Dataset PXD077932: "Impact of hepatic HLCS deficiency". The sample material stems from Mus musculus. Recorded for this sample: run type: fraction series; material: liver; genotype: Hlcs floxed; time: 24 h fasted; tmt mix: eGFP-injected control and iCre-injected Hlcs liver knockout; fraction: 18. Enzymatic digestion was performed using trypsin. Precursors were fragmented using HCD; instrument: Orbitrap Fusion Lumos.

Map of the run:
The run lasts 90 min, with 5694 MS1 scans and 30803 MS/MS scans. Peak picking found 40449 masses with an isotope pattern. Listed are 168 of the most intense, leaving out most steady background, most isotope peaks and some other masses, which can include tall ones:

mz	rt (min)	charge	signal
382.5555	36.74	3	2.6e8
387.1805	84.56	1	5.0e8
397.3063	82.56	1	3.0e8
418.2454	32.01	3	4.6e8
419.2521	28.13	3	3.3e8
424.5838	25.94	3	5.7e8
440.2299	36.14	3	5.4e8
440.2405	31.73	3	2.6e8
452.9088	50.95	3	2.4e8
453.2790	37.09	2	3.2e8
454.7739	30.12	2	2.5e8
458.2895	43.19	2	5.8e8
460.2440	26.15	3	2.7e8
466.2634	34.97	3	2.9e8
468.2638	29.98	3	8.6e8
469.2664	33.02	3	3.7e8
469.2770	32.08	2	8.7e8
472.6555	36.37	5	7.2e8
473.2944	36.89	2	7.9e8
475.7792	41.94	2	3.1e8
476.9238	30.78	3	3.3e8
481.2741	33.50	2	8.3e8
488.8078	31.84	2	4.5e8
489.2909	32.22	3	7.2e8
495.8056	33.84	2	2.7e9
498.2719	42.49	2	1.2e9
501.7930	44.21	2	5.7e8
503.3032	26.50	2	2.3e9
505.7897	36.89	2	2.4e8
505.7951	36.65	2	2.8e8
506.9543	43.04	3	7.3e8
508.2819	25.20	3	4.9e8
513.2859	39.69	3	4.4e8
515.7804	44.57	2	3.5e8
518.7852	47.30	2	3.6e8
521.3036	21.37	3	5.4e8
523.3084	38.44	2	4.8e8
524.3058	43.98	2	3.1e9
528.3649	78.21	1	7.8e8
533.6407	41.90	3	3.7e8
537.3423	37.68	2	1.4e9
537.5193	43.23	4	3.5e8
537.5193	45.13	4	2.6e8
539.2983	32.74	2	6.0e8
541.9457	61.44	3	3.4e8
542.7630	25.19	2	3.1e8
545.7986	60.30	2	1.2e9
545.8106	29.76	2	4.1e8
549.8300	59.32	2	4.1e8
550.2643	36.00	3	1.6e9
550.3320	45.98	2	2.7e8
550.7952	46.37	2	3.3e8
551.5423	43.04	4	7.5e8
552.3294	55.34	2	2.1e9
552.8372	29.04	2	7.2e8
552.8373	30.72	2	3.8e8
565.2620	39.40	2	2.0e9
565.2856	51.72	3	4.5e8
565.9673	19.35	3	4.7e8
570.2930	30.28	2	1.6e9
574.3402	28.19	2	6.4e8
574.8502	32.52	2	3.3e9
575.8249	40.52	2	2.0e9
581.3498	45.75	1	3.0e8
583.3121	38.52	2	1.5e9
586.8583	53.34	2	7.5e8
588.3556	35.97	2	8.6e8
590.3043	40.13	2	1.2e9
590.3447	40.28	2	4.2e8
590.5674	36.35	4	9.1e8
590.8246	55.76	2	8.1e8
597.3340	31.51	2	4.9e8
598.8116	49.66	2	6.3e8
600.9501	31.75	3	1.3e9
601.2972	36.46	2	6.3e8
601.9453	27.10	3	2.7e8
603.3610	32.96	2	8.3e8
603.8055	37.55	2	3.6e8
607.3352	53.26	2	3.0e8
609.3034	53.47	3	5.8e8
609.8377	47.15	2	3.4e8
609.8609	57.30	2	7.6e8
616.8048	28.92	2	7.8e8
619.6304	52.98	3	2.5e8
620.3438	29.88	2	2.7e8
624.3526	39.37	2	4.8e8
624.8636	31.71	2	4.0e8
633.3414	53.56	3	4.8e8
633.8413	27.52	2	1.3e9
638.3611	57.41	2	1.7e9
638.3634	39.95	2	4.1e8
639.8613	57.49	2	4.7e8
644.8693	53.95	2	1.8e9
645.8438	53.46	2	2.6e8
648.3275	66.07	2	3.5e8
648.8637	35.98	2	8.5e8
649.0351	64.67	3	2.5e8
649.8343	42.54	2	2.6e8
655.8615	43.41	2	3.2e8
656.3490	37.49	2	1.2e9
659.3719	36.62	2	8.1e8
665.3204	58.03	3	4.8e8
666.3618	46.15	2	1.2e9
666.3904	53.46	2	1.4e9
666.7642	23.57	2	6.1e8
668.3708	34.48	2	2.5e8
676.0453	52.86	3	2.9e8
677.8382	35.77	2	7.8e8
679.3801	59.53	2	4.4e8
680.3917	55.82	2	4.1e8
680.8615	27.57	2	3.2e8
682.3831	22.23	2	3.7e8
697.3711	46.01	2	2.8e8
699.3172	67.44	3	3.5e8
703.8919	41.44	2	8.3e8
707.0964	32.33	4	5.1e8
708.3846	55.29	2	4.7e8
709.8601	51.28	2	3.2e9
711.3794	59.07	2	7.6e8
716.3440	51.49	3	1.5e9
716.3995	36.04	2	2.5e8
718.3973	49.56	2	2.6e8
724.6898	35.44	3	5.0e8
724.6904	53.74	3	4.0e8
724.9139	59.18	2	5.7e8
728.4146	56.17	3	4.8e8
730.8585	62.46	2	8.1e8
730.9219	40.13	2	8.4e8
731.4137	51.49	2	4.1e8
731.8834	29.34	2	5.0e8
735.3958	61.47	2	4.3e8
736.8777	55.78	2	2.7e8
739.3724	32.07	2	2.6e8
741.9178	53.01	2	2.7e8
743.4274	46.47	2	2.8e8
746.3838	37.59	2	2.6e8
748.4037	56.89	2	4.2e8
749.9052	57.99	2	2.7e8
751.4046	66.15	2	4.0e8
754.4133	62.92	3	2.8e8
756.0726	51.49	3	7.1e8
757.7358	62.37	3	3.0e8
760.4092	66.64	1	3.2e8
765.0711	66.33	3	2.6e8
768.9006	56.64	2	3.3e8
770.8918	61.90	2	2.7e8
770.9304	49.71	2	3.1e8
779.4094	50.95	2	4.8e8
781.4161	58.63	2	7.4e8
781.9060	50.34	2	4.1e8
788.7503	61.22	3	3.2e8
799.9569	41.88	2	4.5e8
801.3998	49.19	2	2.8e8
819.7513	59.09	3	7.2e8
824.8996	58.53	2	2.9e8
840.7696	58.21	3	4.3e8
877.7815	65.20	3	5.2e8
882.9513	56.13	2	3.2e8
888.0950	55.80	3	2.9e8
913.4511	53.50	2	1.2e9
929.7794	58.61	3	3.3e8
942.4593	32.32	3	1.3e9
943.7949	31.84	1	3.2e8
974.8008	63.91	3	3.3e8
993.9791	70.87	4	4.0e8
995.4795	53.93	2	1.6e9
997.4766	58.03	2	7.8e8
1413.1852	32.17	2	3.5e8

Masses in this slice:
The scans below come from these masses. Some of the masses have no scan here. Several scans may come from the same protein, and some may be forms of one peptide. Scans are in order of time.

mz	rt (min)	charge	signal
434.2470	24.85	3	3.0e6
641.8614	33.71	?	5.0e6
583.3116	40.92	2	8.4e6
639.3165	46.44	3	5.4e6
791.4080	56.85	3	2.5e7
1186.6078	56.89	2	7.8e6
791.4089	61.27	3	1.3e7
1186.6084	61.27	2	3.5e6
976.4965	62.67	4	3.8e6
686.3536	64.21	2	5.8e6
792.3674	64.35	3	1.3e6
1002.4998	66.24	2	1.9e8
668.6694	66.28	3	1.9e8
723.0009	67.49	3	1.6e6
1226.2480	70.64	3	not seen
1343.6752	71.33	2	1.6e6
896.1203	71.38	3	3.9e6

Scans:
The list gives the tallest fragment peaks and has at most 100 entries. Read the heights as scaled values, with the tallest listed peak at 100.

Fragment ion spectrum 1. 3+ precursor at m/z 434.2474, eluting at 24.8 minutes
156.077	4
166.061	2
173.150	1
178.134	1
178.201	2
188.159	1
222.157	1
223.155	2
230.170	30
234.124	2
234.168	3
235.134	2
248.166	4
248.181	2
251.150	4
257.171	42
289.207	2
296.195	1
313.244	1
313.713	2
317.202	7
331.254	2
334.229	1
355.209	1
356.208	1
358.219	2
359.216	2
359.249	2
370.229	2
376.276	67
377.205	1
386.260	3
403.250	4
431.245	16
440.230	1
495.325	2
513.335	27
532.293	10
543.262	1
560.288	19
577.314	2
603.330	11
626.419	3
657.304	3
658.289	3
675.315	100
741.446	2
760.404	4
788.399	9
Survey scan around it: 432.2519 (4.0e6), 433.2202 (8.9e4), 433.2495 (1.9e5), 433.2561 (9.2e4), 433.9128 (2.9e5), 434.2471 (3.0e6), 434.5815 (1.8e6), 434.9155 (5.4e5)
What each peak is: 376.28 (y1), 513.34 (y2), 257.17 (y2++), 626.42 (y3), 313.71 (y3++), 741.45 (y4), 317.20 (b1), 431.25 (b2), 560.29 (b3), 675.32 (b4), 788.40 (b5), 359.25 (y1-NH3), 495.33 (y2-H2O), 543.26 (b3-NH3), 657.30 (b4-H2O), 658.29 (b4-NH3), 289.21 (a1), 403.25 (a2), 532.29 (a3), 760.40 (a5), 223.16 (int(LH-CO)), 251.15 (int(LH)), 230.17 (whole tag)
First choice: (+229.16)-SNEDLHK(+229.16) (confidence 0.99)
Source protein: Large ribosomal subunit protein uL29m (Mrpl47, Q8K2Y7)

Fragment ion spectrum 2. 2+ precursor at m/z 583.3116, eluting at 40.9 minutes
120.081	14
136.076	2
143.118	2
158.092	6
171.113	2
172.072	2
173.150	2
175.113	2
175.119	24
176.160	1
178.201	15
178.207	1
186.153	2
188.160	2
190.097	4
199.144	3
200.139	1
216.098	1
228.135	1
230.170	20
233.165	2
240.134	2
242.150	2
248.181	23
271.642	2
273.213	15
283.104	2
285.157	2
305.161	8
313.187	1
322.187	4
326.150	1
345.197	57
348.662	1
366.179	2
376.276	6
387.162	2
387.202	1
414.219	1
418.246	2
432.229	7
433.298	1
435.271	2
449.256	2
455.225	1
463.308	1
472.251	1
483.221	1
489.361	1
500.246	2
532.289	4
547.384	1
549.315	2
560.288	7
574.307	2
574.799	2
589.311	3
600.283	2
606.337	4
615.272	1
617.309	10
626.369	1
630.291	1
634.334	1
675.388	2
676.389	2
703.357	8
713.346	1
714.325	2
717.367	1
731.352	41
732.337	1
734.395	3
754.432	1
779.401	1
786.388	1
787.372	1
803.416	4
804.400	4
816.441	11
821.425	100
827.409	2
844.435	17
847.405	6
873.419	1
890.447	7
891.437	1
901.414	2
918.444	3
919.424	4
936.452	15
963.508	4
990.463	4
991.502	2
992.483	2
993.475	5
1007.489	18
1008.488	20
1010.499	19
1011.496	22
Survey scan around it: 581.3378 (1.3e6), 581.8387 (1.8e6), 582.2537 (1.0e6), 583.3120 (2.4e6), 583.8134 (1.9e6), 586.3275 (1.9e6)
What each peak is: 175.12 (y1), 322.19 (y2), 435.27 (y3), 549.32 (y4), 606.34 (y5), 734.40 (y6), 821.43 (y7), 345.20 (b1), 432.23 (b2), 560.29 (b3), 617.31 (b4), 731.35 (b5), 844.44 (b6), 991.50 (b7), 158.09 (y1-NH3), 305.16 (y2-NH3), 418.25 (y3-NH3), 589.31 (y5-NH3), 717.37 (y6-NH3), 803.42 (y7-H2O), 804.40 (y7-NH3), 414.22 (b2-H2O), 600.28 (b4-NH3), 713.35 (b5-H2O), 714.33 (b5-NH3), 827.41 (b6-NH3), 532.29 (a3), 703.36 (a5), 816.44 (a6), 963.51 (a7), 574.31 (prec-H2O++), 574.80 (prec-NH3++), 172.07 (int(GN)), 200.14 (int(NL-CO)), 216.10 (int(SQ)), 228.14 (int(NL)), 285.16 (int(GNL)), 387.16 (int(SQGN)), 120.08 (immonium F), 230.17 (whole tag)
First choice: (+229.16)-DSQGNLFR (confidence 0.99)
Source protein: Fructose-bisphosphate aldolase B (Aldob, Q91Y97)

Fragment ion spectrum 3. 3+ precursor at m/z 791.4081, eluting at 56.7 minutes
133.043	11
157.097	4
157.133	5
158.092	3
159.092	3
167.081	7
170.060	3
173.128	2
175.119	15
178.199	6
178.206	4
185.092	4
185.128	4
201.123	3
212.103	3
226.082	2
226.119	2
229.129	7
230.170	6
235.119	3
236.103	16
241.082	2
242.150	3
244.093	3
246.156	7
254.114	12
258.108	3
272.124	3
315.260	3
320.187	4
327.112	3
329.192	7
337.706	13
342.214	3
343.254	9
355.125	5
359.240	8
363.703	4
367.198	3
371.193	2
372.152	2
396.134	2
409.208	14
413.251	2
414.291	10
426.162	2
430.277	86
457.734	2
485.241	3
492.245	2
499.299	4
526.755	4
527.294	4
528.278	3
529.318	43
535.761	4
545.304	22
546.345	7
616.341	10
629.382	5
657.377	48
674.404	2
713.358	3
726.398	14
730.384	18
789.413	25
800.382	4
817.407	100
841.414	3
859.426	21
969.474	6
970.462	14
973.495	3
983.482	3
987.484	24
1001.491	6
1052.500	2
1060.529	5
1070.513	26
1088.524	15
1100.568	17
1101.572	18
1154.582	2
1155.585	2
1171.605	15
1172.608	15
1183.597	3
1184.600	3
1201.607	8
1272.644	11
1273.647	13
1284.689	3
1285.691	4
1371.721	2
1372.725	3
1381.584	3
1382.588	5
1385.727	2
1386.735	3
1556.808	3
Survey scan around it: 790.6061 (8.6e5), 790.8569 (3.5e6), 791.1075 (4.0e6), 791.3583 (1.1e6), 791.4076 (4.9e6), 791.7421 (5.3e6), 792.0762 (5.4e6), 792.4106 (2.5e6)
What each peak is: 175.12 (y1), 246.16 (y2), 359.24 (y3), 430.28 (y4), 545.30 (y5), 616.34 (y6), 730.38 (y7), 859.43 (y8), 987.48 (y9), 1100.57 (y10), 1171.61 (y11), 1284.69 (y12), 1371.72 (y13), 343.25 (b1), 414.29 (b2), 529.32 (b3), 657.38 (b4), 817.41 (b5), 1001.49 (b7), 1088.52 (b8), 1201.61 (b9), 1272.64 (b10), 1385.73 (b11), 158.09 (y1-NH3), 229.13 (y2-NH3), 342.21 (y3-NH3), 413.25 (y4-NH3), 528.28 (y5-NH3), 713.36 (y7-NH3), 841.41 (y8-H2O), 969.47 (y9-H2O), 970.46 (y9-NH3), 485.24 (y9-H2O++), 1154.58 (y11-NH3), 800.38 (b5-NH3), 983.48 (b7-H2O), 1070.51 (b8-H2O), 1183.60 (b9-H2O), 315.26 (a1), 629.38 (a4), 789.41 (a5), 973.50 (a7), 1060.53 (a8), 157.10 (int(PS-CO)), 157.13 (int(LA-CO)), 167.08 (int(PS-H2O)), 173.13 (int(SL-CO)), 185.09 (int(PS)), 185.13 (int(LA)), 201.12 (int(SL)), 242.15 (int(IQ)), 244.09 (int(DQ)), 254.11 (int(PSS-H2O)), 258.11 (int(QE)), 272.12 (int(PSS)), 371.19 (int(IQE)), 372.15 (int(QEN)), 133.04 (immonium C(cam)), 230.17 (whole tag), 1101.57 (y10 iso1), 1155.59 (y11-NH3 iso1), 1172.61 (y11 iso1), 1184.60 (b9-H2O iso1), 1273.65 (b10 iso1), 1285.69 (y12 iso1), 1372.73 (y13 iso1), 1386.74 (b11 iso1)
First choice: (+229.16)-IADQC(+57.02)PSSLAIQENAN(+0.98)ALAR (confidence 0.99)
Source protein: Fructose-bisphosphate aldolase B (Aldob, Q91Y97)

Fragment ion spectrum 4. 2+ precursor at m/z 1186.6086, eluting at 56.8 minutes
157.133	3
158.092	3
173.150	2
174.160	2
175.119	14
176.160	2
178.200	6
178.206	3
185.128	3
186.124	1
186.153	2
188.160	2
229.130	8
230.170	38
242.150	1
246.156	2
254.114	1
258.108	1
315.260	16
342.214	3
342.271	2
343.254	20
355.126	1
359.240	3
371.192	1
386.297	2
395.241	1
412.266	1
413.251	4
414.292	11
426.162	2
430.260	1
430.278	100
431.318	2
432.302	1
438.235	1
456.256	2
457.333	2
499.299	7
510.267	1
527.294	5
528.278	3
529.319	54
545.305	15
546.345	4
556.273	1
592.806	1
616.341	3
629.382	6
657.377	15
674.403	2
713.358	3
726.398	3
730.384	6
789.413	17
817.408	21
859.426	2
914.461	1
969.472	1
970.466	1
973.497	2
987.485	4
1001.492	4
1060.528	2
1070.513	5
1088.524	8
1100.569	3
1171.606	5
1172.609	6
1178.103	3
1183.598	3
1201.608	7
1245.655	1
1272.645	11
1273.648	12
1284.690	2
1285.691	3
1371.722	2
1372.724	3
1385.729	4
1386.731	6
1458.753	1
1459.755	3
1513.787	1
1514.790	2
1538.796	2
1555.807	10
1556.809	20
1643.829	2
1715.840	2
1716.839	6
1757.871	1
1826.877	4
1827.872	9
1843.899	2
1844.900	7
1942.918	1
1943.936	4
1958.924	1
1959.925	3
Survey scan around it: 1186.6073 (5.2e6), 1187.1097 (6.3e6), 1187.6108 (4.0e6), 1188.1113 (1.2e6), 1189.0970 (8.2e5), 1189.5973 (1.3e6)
Same neutral mass as scan 3, in a different charge state and at about the same time. Recurring here: that scan's y6, y7, y8, y9, y10, y11, y12 and y13.
What each peak is: 175.12 (y1), 246.16 (y2), 359.24 (y3), 430.28 (y4), 545.31 (y5), 616.34 (y6), 730.38 (y7), 859.43 (y8), 987.49 (y9), 1100.57 (y10), 1171.61 (y11), 1284.69 (y12), 1371.72 (y13), 1458.75 (y14), 1555.81 (y15), 1715.84 (y16), 1843.90 (y17), 1958.92 (y18), 343.25 (b1), 414.29 (b2), 529.32 (b3), 657.38 (b4), 817.41 (b5), 914.46 (b6), 1001.49 (b7), 1088.52 (b8), 1201.61 (b9), 1272.65 (b10), 1385.73 (b11), 1513.79 (b12), 158.09 (y1-NH3), 229.13 (y2-NH3), 342.21 (y3-NH3), 412.27 (y4-H2O), 413.25 (y4-NH3), 528.28 (y5-NH3), 713.36 (y7-NH3), 969.47 (y9-H2O), 970.47 (y9-NH3), 1826.88 (y17-NH3), 1070.51 (b8-H2O), 1183.60 (b9-H2O), 315.26 (a1), 386.30 (a2), 629.38 (a4), 789.41 (a5), 973.50 (a7), 1060.53 (a8), 1178.10 (prec-NH3++), 157.13 (int(LA-CO)), 185.13 (int(LA)), 242.15 (int(IQ)), 258.11 (int(QE)), 371.19 (int(IQE)), 230.17 (whole tag), 1172.61 (y11 iso1), 1273.65 (b10 iso1), 1285.69 (y12 iso1), 1372.72 (y13 iso1), 1386.73 (b11 iso1), 1514.79 (b12 iso1)
First choice: (+229.16)-IADQC(+57.02)PSSLAIQENAN(+0.98)ALAR (confidence 0.99)
Source protein: Fructose-bisphosphate aldolase B (Aldob, Q91Y97)

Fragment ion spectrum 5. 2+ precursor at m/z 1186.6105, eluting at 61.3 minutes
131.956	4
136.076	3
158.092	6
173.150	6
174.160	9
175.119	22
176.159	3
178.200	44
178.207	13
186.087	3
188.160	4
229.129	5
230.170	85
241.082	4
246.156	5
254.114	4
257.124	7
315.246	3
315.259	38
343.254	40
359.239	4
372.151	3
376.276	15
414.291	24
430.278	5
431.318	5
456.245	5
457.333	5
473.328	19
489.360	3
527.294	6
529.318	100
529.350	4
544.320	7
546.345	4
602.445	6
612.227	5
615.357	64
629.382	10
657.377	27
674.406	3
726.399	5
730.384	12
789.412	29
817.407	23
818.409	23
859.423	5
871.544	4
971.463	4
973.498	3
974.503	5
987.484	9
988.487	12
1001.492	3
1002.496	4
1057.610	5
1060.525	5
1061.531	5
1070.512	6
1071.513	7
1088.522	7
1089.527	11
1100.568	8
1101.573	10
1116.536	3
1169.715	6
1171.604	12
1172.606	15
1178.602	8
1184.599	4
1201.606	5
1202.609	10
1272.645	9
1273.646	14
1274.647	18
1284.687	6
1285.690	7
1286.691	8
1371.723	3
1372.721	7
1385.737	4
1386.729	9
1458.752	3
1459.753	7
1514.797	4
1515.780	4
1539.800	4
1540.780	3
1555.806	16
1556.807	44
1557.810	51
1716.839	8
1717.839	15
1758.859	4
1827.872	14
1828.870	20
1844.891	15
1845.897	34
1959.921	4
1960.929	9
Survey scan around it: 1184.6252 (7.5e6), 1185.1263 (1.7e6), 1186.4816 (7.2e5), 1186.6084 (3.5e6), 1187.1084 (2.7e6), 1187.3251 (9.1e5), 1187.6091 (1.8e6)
The same precursor as scan 4, but 4 min later. A modification may sit on another residue here, which would move the fragments between the two sites. Shared peaks include that scan's y8, y9, y10, y11, y12, y13, y14 and y15.
What each peak is: 175.12 (y1), 246.16 (y2), 359.24 (y3), 430.28 (y4), 544.32 (y5), 615.36 (y6), 730.38 (y7), 859.42 (y8), 987.48 (y9), 1100.57 (y10), 1171.60 (y11), 1284.69 (y12), 1371.72 (y13), 1458.75 (y14), 1555.81 (y15), 343.25 (b1), 414.29 (b2), 529.32 (b3), 657.38 (b4), 817.41 (b5), 1001.49 (b7), 1088.52 (b8), 1201.61 (b9), 1272.65 (b10), 1385.74 (b11), 158.09 (y1-NH3), 229.13 (y2-NH3), 527.29 (y5-NH3), 1070.51 (b8-H2O), 315.26 (a1), 629.38 (a4), 789.41 (a5), 973.50 (a7), 1060.53 (a8), 186.09 (int(AN)), 257.12 (int(ANA)), 372.15 (int(N(+0.98)ANA)), 456.25 (int(PSSLA)), 230.17 (whole tag), 818.41 (b5 iso1), 1002.50 (b7 iso1), 1061.53 (a8 iso1), 1071.51 (b8-H2O iso1), 1101.57 (y10 iso1), 1172.61 (y11 iso1), 1285.69 (y12 iso1), 1286.69 (y12 iso2)
First choice: (+229.16)-IADQC(+57.02)PSSLAIQEN(+0.98)ANALAR (confidence 0.99)
Source protein: Fructose-bisphosphate aldolase B (Aldob, Q91Y97)

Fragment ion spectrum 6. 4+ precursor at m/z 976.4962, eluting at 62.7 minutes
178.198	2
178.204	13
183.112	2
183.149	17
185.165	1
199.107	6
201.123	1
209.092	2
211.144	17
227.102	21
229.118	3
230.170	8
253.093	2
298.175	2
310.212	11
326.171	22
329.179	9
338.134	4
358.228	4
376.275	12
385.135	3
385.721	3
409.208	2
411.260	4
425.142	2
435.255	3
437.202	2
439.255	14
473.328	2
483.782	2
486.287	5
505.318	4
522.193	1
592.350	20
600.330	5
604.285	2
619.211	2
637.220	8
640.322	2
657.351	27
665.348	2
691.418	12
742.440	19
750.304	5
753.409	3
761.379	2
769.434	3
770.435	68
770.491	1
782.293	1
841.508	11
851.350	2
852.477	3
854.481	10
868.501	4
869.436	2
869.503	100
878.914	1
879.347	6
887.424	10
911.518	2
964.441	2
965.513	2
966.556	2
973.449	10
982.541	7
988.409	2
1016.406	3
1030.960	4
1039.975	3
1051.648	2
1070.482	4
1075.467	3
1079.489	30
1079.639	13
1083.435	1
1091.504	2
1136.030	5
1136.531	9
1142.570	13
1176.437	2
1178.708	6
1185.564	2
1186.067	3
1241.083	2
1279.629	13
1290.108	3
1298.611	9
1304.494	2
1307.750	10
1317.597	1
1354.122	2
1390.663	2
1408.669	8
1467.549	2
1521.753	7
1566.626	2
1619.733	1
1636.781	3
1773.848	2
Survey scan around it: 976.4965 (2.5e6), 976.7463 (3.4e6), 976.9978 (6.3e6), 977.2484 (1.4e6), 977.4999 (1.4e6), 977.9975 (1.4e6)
What each peak is: 376.28 (y1), 505.32 (y2), 592.35 (y3), 691.42 (y4), 854.48 (y5), 982.54 (y6), 1142.57 (y7), 1279.63 (y8), 640.32 (y8++), 1408.67 (y9), 1521.75 (y10), 761.38 (y10++), 1636.78 (y11), 1773.85 (y12), 887.42 (y12++), 973.45 (y14++), 1030.96 (y15++), 1079.49 (y16++), 1136.03 (y17++), 1185.56 (y18++), 1298.61 (y20++), 358.23 (b1), 486.29 (b2), 600.33 (b3), 657.35 (b4), 770.44 (b5), 869.50 (b6), 966.56 (b7), 1079.64 (b8), 1178.71 (b9), 1307.75 (b10), 965.51 (y6-NH3), 1390.66 (y9-H2O), 878.91 (y12-NH3++), 964.44 (y14-H2O++), 1070.48 (y16-H2O++), 1241.08 (y19-H2O++), 1290.11 (y20-NH3++), 1354.12 (y21-H2O++), 753.41 (b5-NH3), 852.48 (b6-NH3), 742.44 (a5), 841.51 (a6), 1051.65 (a8), 183.15 (int(PI-CO)), 199.11 (int(EP-CO)), 201.12 (int(VE-CO)), 209.09 (int(EP-H2O)), 211.14 (int(PI)), 227.10 (int(EP)), 229.12 (int(VE)), 253.09 (int(DH)), 310.21 (int(LVP)), 326.17 (int(VEP)), 385.14 (int(PDGD)), 425.14 (int(DGDH)), 439.26 (int(PIVE)), 522.19 (int(PDGDH)), 637.22 (int(PDGDHD)), 665.35 (int(PIVEPE)), 230.17 (whole tag), 1136.53 (y17++ iso1), 1186.07 (y18++ iso1)
First choice: (+229.16)-QQNGLVPIVEPEVLPDGDHDLEHC(+57.02)QYVSEK(+229.16) (confidence 0.99)
Source protein: Fructose-bisphosphate aldolase B (Aldob, Q91Y97)

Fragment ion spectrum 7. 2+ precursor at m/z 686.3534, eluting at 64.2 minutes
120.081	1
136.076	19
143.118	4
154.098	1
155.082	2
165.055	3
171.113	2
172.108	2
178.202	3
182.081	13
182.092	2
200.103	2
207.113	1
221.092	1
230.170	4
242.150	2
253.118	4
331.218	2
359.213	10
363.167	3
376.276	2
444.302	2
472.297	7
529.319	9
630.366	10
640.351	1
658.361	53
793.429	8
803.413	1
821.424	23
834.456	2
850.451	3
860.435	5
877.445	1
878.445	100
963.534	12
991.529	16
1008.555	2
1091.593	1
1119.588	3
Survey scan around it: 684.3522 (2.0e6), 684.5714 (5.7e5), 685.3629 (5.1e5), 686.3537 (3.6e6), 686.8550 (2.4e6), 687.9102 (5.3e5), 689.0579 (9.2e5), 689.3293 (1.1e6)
What each peak is: 182.08 (y1), 253.12 (y2), 359.21 (b1), 472.30 (b2), 529.32 (b3), 658.36 (b4), 821.42 (b5), 878.45 (b6), 991.53 (b7), 1119.59 (b8), 363.17 (y3-H2O), 640.35 (b4-H2O), 803.41 (b5-H2O), 860.44 (b6-H2O), 331.22 (a1), 444.30 (a2), 630.37 (a4), 793.43 (a5), 850.45 (a6), 963.53 (a7), 1091.59 (a8), 143.12 (int(LG-CO)), 171.11 (int(LG)), 172.11 (int(QA-CO)), 200.10 (int(QA)), 221.09 (int(YG)), 242.15 (int(LQ)), 136.08 (immonium Y), 230.17 (whole tag)
First choice: (+229.16)-ELGEYGLQAY (confidence 0.99)
Source protein: Aldehyde dehydrogenase, mitochondrial (Aldh2, P47738)

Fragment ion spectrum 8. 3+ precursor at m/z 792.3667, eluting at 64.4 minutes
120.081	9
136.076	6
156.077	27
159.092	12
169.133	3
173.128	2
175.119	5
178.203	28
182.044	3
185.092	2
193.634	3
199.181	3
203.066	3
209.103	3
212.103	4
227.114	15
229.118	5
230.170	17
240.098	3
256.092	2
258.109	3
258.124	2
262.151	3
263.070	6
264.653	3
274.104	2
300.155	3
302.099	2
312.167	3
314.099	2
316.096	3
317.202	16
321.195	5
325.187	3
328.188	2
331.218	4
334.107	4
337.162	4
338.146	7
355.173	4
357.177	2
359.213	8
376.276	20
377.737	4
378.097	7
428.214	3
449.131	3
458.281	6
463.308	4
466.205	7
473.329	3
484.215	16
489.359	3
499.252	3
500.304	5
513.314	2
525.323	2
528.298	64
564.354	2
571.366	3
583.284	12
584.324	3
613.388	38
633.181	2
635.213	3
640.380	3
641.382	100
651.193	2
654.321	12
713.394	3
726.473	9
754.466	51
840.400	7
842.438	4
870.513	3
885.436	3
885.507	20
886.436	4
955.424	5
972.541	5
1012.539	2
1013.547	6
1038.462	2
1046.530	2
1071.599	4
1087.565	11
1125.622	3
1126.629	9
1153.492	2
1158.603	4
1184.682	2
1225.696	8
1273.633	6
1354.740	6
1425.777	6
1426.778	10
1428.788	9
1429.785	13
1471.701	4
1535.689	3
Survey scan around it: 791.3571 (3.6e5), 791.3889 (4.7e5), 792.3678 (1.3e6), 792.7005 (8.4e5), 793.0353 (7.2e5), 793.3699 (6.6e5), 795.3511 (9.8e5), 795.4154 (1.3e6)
What each peak is: 156.08 (y1), 227.11 (y2), 355.17 (y3), 484.22 (y4), 583.28 (y5), 654.32 (y6), 840.40 (y7), 955.42 (y8), 317.20 (b1), 528.30 (b3), 641.38 (b4), 754.47 (b5), 885.51 (b6), 972.54 (b7), 1087.57 (b8), 1158.60 (b9), 1273.63 (b10), 1535.69 (b12), 209.10 (y2-H2O), 337.16 (y3-H2O), 338.15 (y3-NH3), 466.21 (y4-H2O), 1038.46 (y9-CH4SO), 1153.49 (y10-CH4SO), 1471.70 (b12-CH4SO), 500.30 (a3), 613.39 (a4), 726.47 (a5), 203.07 (int(SD)), 212.10 (int(PN)), 229.12 (int(VE)), 240.10 (int(EQ-H2O)), 256.09 (int(SDA-H2O)), 258.11 (int(EQ)), 258.12 (int(WA)), 263.07 (int(DM(+15.99))), 274.10 (int(SDA)), 300.16 (int(AVE)), 302.10 (int(DAD)), 316.10 (int(MSD-H2O)), 325.19 (int(PNI)), 334.11 (int(MSD)), 357.18 (int(VEQ)), 378.10 (int(DM(+15.99)D)), 428.21 (int(AVEQ)), 449.13 (int(DADM(+15.99))), 159.09 (immonium W), 230.17 (whole tag)
First choice: (+229.16)-SPNIIMSDADM(+15.99)DWAVEQAH (confidence 0.99)
Source protein: Aldehyde dehydrogenase, mitochondrial (Aldh2, P47738)

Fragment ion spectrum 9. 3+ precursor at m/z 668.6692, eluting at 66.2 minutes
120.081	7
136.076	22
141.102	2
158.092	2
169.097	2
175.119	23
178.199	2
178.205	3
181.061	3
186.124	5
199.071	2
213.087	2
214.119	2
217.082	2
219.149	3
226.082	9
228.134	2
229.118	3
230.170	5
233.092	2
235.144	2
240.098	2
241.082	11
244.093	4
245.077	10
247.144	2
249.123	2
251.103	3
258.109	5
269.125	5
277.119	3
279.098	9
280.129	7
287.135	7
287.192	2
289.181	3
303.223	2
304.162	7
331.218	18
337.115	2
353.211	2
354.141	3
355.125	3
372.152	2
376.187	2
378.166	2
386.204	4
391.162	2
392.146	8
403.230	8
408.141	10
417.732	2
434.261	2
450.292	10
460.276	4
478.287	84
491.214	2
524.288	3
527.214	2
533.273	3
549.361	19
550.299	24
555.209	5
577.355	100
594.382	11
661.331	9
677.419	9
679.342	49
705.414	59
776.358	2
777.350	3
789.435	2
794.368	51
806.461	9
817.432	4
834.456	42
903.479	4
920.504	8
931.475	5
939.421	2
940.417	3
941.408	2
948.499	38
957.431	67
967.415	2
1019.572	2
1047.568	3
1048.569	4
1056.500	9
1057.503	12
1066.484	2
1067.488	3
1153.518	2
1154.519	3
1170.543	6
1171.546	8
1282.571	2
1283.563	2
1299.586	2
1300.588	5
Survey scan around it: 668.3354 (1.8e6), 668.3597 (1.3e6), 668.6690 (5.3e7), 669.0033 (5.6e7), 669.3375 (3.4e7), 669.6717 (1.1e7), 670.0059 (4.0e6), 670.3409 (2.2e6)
What each peak is: 175.12 (y1), 304.16 (y2), 403.23 (y3), 550.30 (y4), 679.34 (y5), 794.37 (y6), 957.43 (y7), 1056.50 (y8), 1170.54 (y9), 1299.59 (y10), 331.22 (b1), 478.29 (b2), 577.36 (b3), 705.41 (b4), 834.46 (b5), 948.50 (b6), 1047.57 (b7), 158.09 (y1-NH3), 287.14 (y2-NH3), 386.20 (y3-NH3), 533.27 (y4-NH3), 661.33 (y5-H2O), 776.36 (y6-H2O), 939.42 (y7-H2O), 1153.52 (y9-NH3), 1282.57 (y10-NH3), 460.28 (b2-H2O), 817.43 (b5-NH3), 931.48 (b6-NH3), 303.22 (a1), 450.29 (a2), 549.36 (a3), 677.42 (a4), 806.46 (a5), 920.50 (a6), 1019.57 (a7), 186.12 (int(NV-CO)), 214.12 (int(NV)), 217.08 (int(DE-CO)), 219.15 (int(FV-CO)), 226.08 (int(EN-H2O)), 228.13 (int(VQ)), 229.12 (int(VE)), 240.10 (int(QE-H2O)), 244.09 (int(EN)), 245.08 (int(DE)), 247.14 (int(FV)), 249.12 (int(EF-CO)), 251.10 (int(YD-CO)), 258.11 (int(QE)), 277.12 (int(EF)), 279.10 (int(YD)), 354.14 (int(QEN-H2O)), 372.15 (int(QEN)), 376.19 (int(EFV)), 378.17 (int(VYD)), 392.15 (int(DEF)), 408.14 (int(YDE)), 491.21 (int(DEFV)), 555.21 (int(YDEF)), 120.08 (immonium F), 136.08 (immonium Y), 230.17 (whole tag), 1057.50 (y8 iso1), 1154.52 (y9-NH3 iso1), 1283.56 (y10-NH3 iso1)
First choice: (+229.16)-TFVQENVYDEFVER (confidence 0.99)
Source protein: Aldehyde dehydrogenase, mitochondrial (Aldh2, P47738)

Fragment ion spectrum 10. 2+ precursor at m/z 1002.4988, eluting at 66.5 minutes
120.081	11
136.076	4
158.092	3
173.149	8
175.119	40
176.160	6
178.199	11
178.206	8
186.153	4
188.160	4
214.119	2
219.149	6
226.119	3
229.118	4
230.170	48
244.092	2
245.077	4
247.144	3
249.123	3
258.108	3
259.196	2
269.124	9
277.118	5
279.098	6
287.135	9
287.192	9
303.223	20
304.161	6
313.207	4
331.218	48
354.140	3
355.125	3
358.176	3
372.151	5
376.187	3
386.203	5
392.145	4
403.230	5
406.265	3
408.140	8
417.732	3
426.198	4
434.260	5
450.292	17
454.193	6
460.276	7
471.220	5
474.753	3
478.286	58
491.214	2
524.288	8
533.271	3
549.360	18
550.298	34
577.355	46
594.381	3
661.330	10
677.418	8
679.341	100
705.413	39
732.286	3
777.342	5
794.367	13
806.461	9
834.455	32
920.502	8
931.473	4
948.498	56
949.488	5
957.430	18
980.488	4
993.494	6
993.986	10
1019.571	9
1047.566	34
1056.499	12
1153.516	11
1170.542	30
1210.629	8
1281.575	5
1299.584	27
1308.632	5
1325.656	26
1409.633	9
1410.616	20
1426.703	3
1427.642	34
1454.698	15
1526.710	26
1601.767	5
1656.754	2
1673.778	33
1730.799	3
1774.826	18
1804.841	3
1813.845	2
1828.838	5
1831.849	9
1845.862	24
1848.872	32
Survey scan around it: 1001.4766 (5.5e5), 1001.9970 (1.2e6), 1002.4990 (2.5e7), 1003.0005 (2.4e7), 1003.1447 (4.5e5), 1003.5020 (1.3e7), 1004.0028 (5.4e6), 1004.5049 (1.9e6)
Same neutral mass as scan 9, in a different charge state and at about the same time. The peaks in common include scan 9's y3, y4, y5, y6, y7, y8, y9 and y10.
What each peak is: 175.12 (y1), 304.16 (y2), 403.23 (y3), 550.30 (y4), 679.34 (y5), 794.37 (y6), 957.43 (y7), 1056.50 (y8), 1170.54 (y9), 1299.58 (y10), 1427.64 (y11), 1526.71 (y12), 1673.78 (y13), 331.22 (b1), 478.29 (b2), 577.36 (b3), 705.41 (b4), 834.46 (b5), 948.50 (b6), 1047.57 (b7), 1210.63 (b8), 1325.66 (b9), 1454.70 (b10), 1601.77 (b11), 158.09 (y1-NH3), 287.14 (y2-NH3), 386.20 (y3-NH3), 533.27 (y4-NH3), 661.33 (y5-H2O), 777.34 (y6-NH3), 1153.52 (y9-NH3), 1281.58 (y10-H2O), 1409.63 (y11-H2O), 1410.62 (y11-NH3), 1656.75 (y13-NH3), 460.28 (b2-H2O), 931.47 (b6-NH3), 1308.63 (b9-NH3), 303.22 (a1), 450.29 (a2), 549.36 (a3), 677.42 (a4), 806.46 (a5), 920.50 (a6), 1019.57 (a7), 1426.70 (a10), 993.49 (prec-H2O++), 993.99 (prec-NH3++), 214.12 (int(NV)), 219.15 (int(FV-CO)), 229.12 (int(VE)), 244.09 (int(EN)), 245.08 (int(DE)), 247.14 (int(FV)), 249.12 (int(EF-CO)), 258.11 (int(QE)), 277.12 (int(EF)), 279.10 (int(YD)), 354.14 (int(QEN-H2O)), 358.18 (int(EFV-H2O)), 372.15 (int(QEN)), 376.19 (int(EFV)), 392.15 (int(DEF)), 408.14 (int(YDE)), 471.22 (int(VQEN)), 491.21 (int(DEFV)), 120.08 (immonium F), 136.08 (immonium Y), 230.17 (whole tag)
First choice: (+229.16)-TFVQENVYDEFVER (confidence 0.99)
Source protein: Aldehyde dehydrogenase, mitochondrial (Aldh2, P47738)

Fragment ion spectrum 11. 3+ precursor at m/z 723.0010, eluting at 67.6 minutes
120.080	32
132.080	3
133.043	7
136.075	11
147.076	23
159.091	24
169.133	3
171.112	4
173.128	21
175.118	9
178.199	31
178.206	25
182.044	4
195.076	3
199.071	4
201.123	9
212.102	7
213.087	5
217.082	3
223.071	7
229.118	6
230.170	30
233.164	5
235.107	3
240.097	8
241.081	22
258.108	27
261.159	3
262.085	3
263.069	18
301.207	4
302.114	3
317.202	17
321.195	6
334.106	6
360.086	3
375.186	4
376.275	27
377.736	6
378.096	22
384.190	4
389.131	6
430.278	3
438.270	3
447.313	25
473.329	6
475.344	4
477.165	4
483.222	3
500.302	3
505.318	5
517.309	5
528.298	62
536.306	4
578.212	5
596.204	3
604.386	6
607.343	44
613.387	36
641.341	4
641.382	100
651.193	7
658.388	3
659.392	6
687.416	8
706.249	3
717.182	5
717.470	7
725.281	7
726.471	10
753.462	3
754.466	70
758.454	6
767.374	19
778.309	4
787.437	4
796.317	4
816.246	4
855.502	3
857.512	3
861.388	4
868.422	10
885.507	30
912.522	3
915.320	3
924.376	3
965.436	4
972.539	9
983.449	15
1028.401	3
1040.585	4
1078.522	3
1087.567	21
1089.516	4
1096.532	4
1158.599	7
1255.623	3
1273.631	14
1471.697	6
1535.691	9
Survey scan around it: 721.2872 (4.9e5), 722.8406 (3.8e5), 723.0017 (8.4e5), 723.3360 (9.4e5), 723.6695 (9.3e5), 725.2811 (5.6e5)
Against scan 8, the neutral mass is about 208.10 Da lighter. Recurring here: that scan's b4, b5, b6, b7, b8, b9, b10 and b12. Shifted by that mass: that scan's y3 to 147.08 (y1 here), y5 to 375.19 (y3 here).
What each peak is: 147.08 (y1), 375.19 (y3), 317.20 (b1), 528.30 (b3), 641.38 (b4), 754.47 (b5), 885.51 (b6), 972.54 (b7), 1087.57 (b8), 1158.60 (b9), 1273.63 (b10), 1535.69 (b12), 258.11 (y2-H2O), 1255.62 (b10-H2O), 1471.70 (b12-CH4SO), 500.30 (a3), 613.39 (a4), 726.47 (a5), 857.51 (a6), 334.11 (int(MSD)), 378.10 (int(DM(+15.99)D)), 389.13 (int(SDAD)), 438.27 (int(PNII)), 159.09 (immonium W), 230.17 (whole tag)
First choice: (+229.16)-SPNIIMSDADM(+15.99)DWAVEQ (confidence 0.98)
Source protein: Aldehyde dehydrogenase, mitochondrial (Aldh2, P47738)

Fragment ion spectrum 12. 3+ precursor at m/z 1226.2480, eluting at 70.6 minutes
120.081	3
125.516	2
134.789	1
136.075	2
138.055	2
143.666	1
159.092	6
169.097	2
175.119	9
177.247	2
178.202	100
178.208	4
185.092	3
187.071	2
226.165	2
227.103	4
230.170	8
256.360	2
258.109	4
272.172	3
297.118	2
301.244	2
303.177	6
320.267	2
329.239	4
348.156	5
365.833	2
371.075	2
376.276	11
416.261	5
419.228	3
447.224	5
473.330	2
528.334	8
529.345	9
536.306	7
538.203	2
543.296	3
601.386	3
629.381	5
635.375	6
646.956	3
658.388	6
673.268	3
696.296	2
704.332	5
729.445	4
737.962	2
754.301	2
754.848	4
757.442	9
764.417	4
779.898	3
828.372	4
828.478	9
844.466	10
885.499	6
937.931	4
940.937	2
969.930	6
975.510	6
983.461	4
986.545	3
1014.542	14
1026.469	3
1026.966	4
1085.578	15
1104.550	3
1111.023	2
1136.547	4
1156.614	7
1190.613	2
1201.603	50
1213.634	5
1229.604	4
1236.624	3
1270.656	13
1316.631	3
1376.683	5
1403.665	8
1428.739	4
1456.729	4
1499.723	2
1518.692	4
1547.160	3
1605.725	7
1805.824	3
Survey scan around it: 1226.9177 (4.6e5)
What each peak is: 175.12 (y1), 303.18 (y2), 416.26 (y3), 529.35 (y4), 658.39 (y5), 844.47 (y6), 975.51 (y7), 1104.55 (y8), 1201.60 (y9), 1316.63 (y10), 1403.67 (y11), 1518.69 (y12), 1605.73 (y13), 1805.82 (y15), 329.24 (b1), 528.33 (b3), 629.38 (b4), 757.44 (b5), 828.48 (b6), 885.50 (b7), 1014.54 (b8), 1085.58 (b9), 1156.61 (b10), 1213.63 (b11), 1270.66 (b12), 1456.73 (b13), 301.24 (a1), 601.39 (a4), 729.45 (a5), 986.55 (a8), 1428.74 (a13), 187.07 (int(GE)), 227.10 (int(PE)), 258.11 (int(QE)), 673.27 (int(PEMWE)), 159.09 (immonium W), 230.17 (whole tag)
First choice: (+229.16)-VAQTQAGEAAGGWTGQESLSDSDPEMWELLQR (confidence 0.99)
Source protein: Serine hydroxymethyltransferase, mitochondrial (Shmt2, Q9CZN7)

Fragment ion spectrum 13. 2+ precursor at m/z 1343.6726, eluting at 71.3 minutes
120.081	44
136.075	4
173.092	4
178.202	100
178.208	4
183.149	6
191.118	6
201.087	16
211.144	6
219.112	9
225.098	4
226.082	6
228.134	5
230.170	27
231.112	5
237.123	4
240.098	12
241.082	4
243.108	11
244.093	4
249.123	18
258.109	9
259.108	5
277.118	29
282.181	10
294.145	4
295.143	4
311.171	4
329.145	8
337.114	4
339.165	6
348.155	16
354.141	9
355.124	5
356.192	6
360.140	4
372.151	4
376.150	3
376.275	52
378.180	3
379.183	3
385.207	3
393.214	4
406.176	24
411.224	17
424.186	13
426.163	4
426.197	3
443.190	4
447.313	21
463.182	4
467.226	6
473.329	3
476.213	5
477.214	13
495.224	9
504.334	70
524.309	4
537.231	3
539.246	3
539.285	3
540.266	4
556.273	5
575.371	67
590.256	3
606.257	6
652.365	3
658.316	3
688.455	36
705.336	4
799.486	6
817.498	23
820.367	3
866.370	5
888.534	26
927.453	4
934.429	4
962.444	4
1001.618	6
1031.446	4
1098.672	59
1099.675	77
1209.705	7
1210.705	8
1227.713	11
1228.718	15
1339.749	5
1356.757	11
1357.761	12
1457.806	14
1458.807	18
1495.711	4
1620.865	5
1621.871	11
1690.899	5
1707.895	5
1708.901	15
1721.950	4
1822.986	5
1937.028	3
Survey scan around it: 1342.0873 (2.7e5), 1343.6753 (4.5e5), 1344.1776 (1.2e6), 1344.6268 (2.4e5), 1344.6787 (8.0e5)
What each peak is: 376.28 (y1), 447.31 (y2), 504.33 (y3), 575.37 (y4), 688.46 (y5), 817.50 (y6), 888.53 (y7), 1001.62 (y8), 1098.67 (y9), 1227.71 (y10), 1356.76 (y11), 1457.81 (y12), 1620.87 (y13), 1707.90 (y14), 277.12 (b2), 424.19 (b3), 495.22 (b4), 866.37 (b7), 799.49 (y6-H2O), 1209.71 (y10-H2O), 259.11 (b2-H2O), 406.18 (b3-H2O), 477.21 (b4-H2O), 606.26 (b5-H2O), 249.12 (a2), 467.23 (a4), 173.09 (int(AE-CO)), 183.15 (int(PL-CO)), 191.12 (int(FA-CO)), 201.09 (int(AE)), 211.14 (int(PL)), 219.11 (int(FA)), 228.13 (int(NL)), 240.10 (int(EQ-H2O)), 243.11 (int(QN)), 258.11 (int(EQ)), 282.18 (int(PLA)), 295.14 (int(FF)), 329.15 (int(AEQ)), 348.16 (int(FAE)), 354.14 (int(EQN-H2O)), 356.19 (int(QNL)), 360.14 (int(TEE)), 372.15 (int(EQN)), 385.21 (int(AEIA)), 411.22 (int(EPLA)), 443.19 (int(AEQN)), 476.21 (int(FAEQ)), 524.31 (int(PLAEI)), 120.08 (immonium F), 136.08 (immonium Y), 230.17 (whole tag), 1099.68 (y9 iso1), 1210.71 (y10-H2O iso1), 1228.72 (y10 iso1), 1357.76 (y11 iso1), 1458.81 (y12 iso1)
First choice: EFFAEQNLSYTEEPLAEIAGAK(+229.16) (confidence 0.99)
Source protein: Thiopurine S-methyltransferase (Tpmt, O55060)

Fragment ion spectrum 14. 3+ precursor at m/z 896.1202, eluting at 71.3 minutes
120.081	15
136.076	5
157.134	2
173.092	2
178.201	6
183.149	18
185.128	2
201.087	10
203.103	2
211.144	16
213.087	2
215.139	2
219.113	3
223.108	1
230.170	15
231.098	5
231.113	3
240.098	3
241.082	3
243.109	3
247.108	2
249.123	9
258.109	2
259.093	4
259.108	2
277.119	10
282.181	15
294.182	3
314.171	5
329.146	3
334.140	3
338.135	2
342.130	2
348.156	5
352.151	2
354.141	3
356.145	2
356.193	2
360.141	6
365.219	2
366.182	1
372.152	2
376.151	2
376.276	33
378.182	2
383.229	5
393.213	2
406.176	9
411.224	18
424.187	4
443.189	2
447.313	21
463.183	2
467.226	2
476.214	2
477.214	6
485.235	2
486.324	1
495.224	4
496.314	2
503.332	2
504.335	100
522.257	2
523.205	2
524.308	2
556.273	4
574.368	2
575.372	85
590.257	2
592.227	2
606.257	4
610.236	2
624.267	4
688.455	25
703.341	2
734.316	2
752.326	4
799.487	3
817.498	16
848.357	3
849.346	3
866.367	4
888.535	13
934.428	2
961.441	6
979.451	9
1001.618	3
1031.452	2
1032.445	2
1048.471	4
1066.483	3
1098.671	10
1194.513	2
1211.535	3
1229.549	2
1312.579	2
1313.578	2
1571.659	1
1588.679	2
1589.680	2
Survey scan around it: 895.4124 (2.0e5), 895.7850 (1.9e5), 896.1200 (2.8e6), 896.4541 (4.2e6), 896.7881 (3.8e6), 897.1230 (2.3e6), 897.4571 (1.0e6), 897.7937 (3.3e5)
The same neutral mass as scan 13, in a different charge state and at about the same time. Shared peaks include scan 13's y2, y3, y4, y5, y6, y7, y8 and y9.
What each peak is: 376.28 (y1), 447.31 (y2), 504.34 (y3), 575.37 (y4), 688.46 (y5), 817.50 (y6), 888.54 (y7), 1001.62 (y8), 1098.67 (y9), 277.12 (b2), 424.19 (b3), 495.22 (b4), 624.27 (b5), 752.33 (b6), 866.37 (b7), 979.45 (b8), 1066.48 (b9), 1229.55 (b10), 1588.68 (b13), 486.32 (y3-H2O), 799.49 (y6-H2O), 259.11 (b2-H2O), 406.18 (b3-H2O), 477.21 (b4-H2O), 606.26 (b5-H2O), 734.32 (b6-H2O), 848.36 (b7-H2O), 849.35 (b7-NH3), 961.44 (b8-H2O), 1048.47 (b9-H2O), 1211.54 (b10-H2O), 1312.58 (b11-H2O), 1313.58 (b11-NH3), 1571.66 (b13-NH3), 249.12 (a2), 467.23 (a4), 157.13 (int(LA-CO)), 173.09 (int(AE-CO)), 183.15 (int(PL-CO)), 185.13 (int(LA)), 201.09 (int(AE)), 203.10 (int(TE-CO)), 211.14 (int(PL)), 213.09 (int(TE-H2O)), 219.11 (int(FA)), 231.10 (int(TE)), 240.10 (int(EQ-H2O)), 241.08 (int(EE-H2O)), 243.11 (int(QN)), 258.11 (int(EQ)), 259.09 (int(EE)), 282.18 (int(PLA)), 314.17 (int(LAE)), 329.15 (int(AEQ)), 334.14 (int(SYT-H2O)), 338.14 (int(EEP-H2O)), 342.13 (int(TEE-H2O)), 348.16 (int(FAE)), 352.15 (int(SYT)), 354.14 (int(EQN-H2O)), 356.15 (int(EEP)), 356.19 (int(QNL)), 360.14 (int(TEE)), 366.18 (int(FFA)), 372.15 (int(EQN)), 411.22 (int(EPLA)), 443.19 (int(AEQN)), 476.21 (int(FAEQ)), 485.24 (int(EQNL)), 523.21 (int(YTEE)), 524.31 (int(PLAEI)), 120.08 (immonium F), 136.08 (immonium Y), 230.17 (whole tag), 1589.68 (b13 iso1)
First choice: EFFAEQNLSYTEEPLAEIAGAK(+229.16) (confidence 0.99)
Source protein: Thiopurine S-methyltransferase (Tpmt, O55060)

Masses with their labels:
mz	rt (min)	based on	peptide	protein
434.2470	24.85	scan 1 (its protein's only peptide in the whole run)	(+229.16)-SNEDLHK(+229.16)	Mrpl47 (rests on one peptide)
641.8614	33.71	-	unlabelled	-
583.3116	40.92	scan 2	(+229.16)-DSQGNLFR	Aldob
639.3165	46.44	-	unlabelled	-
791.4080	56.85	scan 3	(+229.16)-IADQC(+57.02)PSSLAIQENAN(+0.98)ALAR	Aldob
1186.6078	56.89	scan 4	(+229.16)-IADQC(+57.02)PSSLAIQENAN(+0.98)ALAR	Aldob
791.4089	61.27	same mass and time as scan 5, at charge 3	(+229.16)-IADQC(+57.02)PSSLAIQEN(+0.98)ANALAR	Aldob
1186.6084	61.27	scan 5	(+229.16)-IADQC(+57.02)PSSLAIQEN(+0.98)ANALAR	Aldob
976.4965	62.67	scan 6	(+229.16)-QQNGLVPIVEPEVLPDGDHDLEHC(+57.02)QYVSEK(+229.16)	Aldob
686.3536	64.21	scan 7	(+229.16)-ELGEYGLQAY	Aldh2
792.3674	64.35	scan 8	(+229.16)-SPNIIMSDADM(+15.99)DWAVEQAH	Aldh2
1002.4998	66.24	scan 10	(+229.16)-TFVQENVYDEFVER	Aldh2
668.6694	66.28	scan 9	(+229.16)-TFVQENVYDEFVER	Aldh2
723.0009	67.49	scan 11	(+229.16)-SPNIIMSDADM(+15.99)DWAVEQ	Aldh2
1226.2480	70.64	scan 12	(+229.16)-VAQTQAGEAAGGWTGQESLSDSDPEMWELLQR	Shmt2
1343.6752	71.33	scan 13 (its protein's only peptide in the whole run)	EFFAEQNLSYTEEPLAEIAGAK(+229.16)	Tpmt (rests on one peptide)
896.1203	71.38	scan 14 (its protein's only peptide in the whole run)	EFFAEQNLSYTEEPLAEIAGAK(+229.16)	Tpmt (rests on one peptide)

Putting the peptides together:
- Scans 2, 3, 4, 5 and 6: 3 peptides of Fructose-bisphosphate aldolase B (Aldob, Q91Y97). These scans cover residues 88-95, 154-173 and 179-208 of its 364 residues.
- Scans 7, 8, 9, 10 and 11: 4 peptides of Aldehyde dehydrogenase, mitochondrial (Aldh2, P47738). These scans cover residues 292-310, 327-340 and 495-504 of its 519 residues.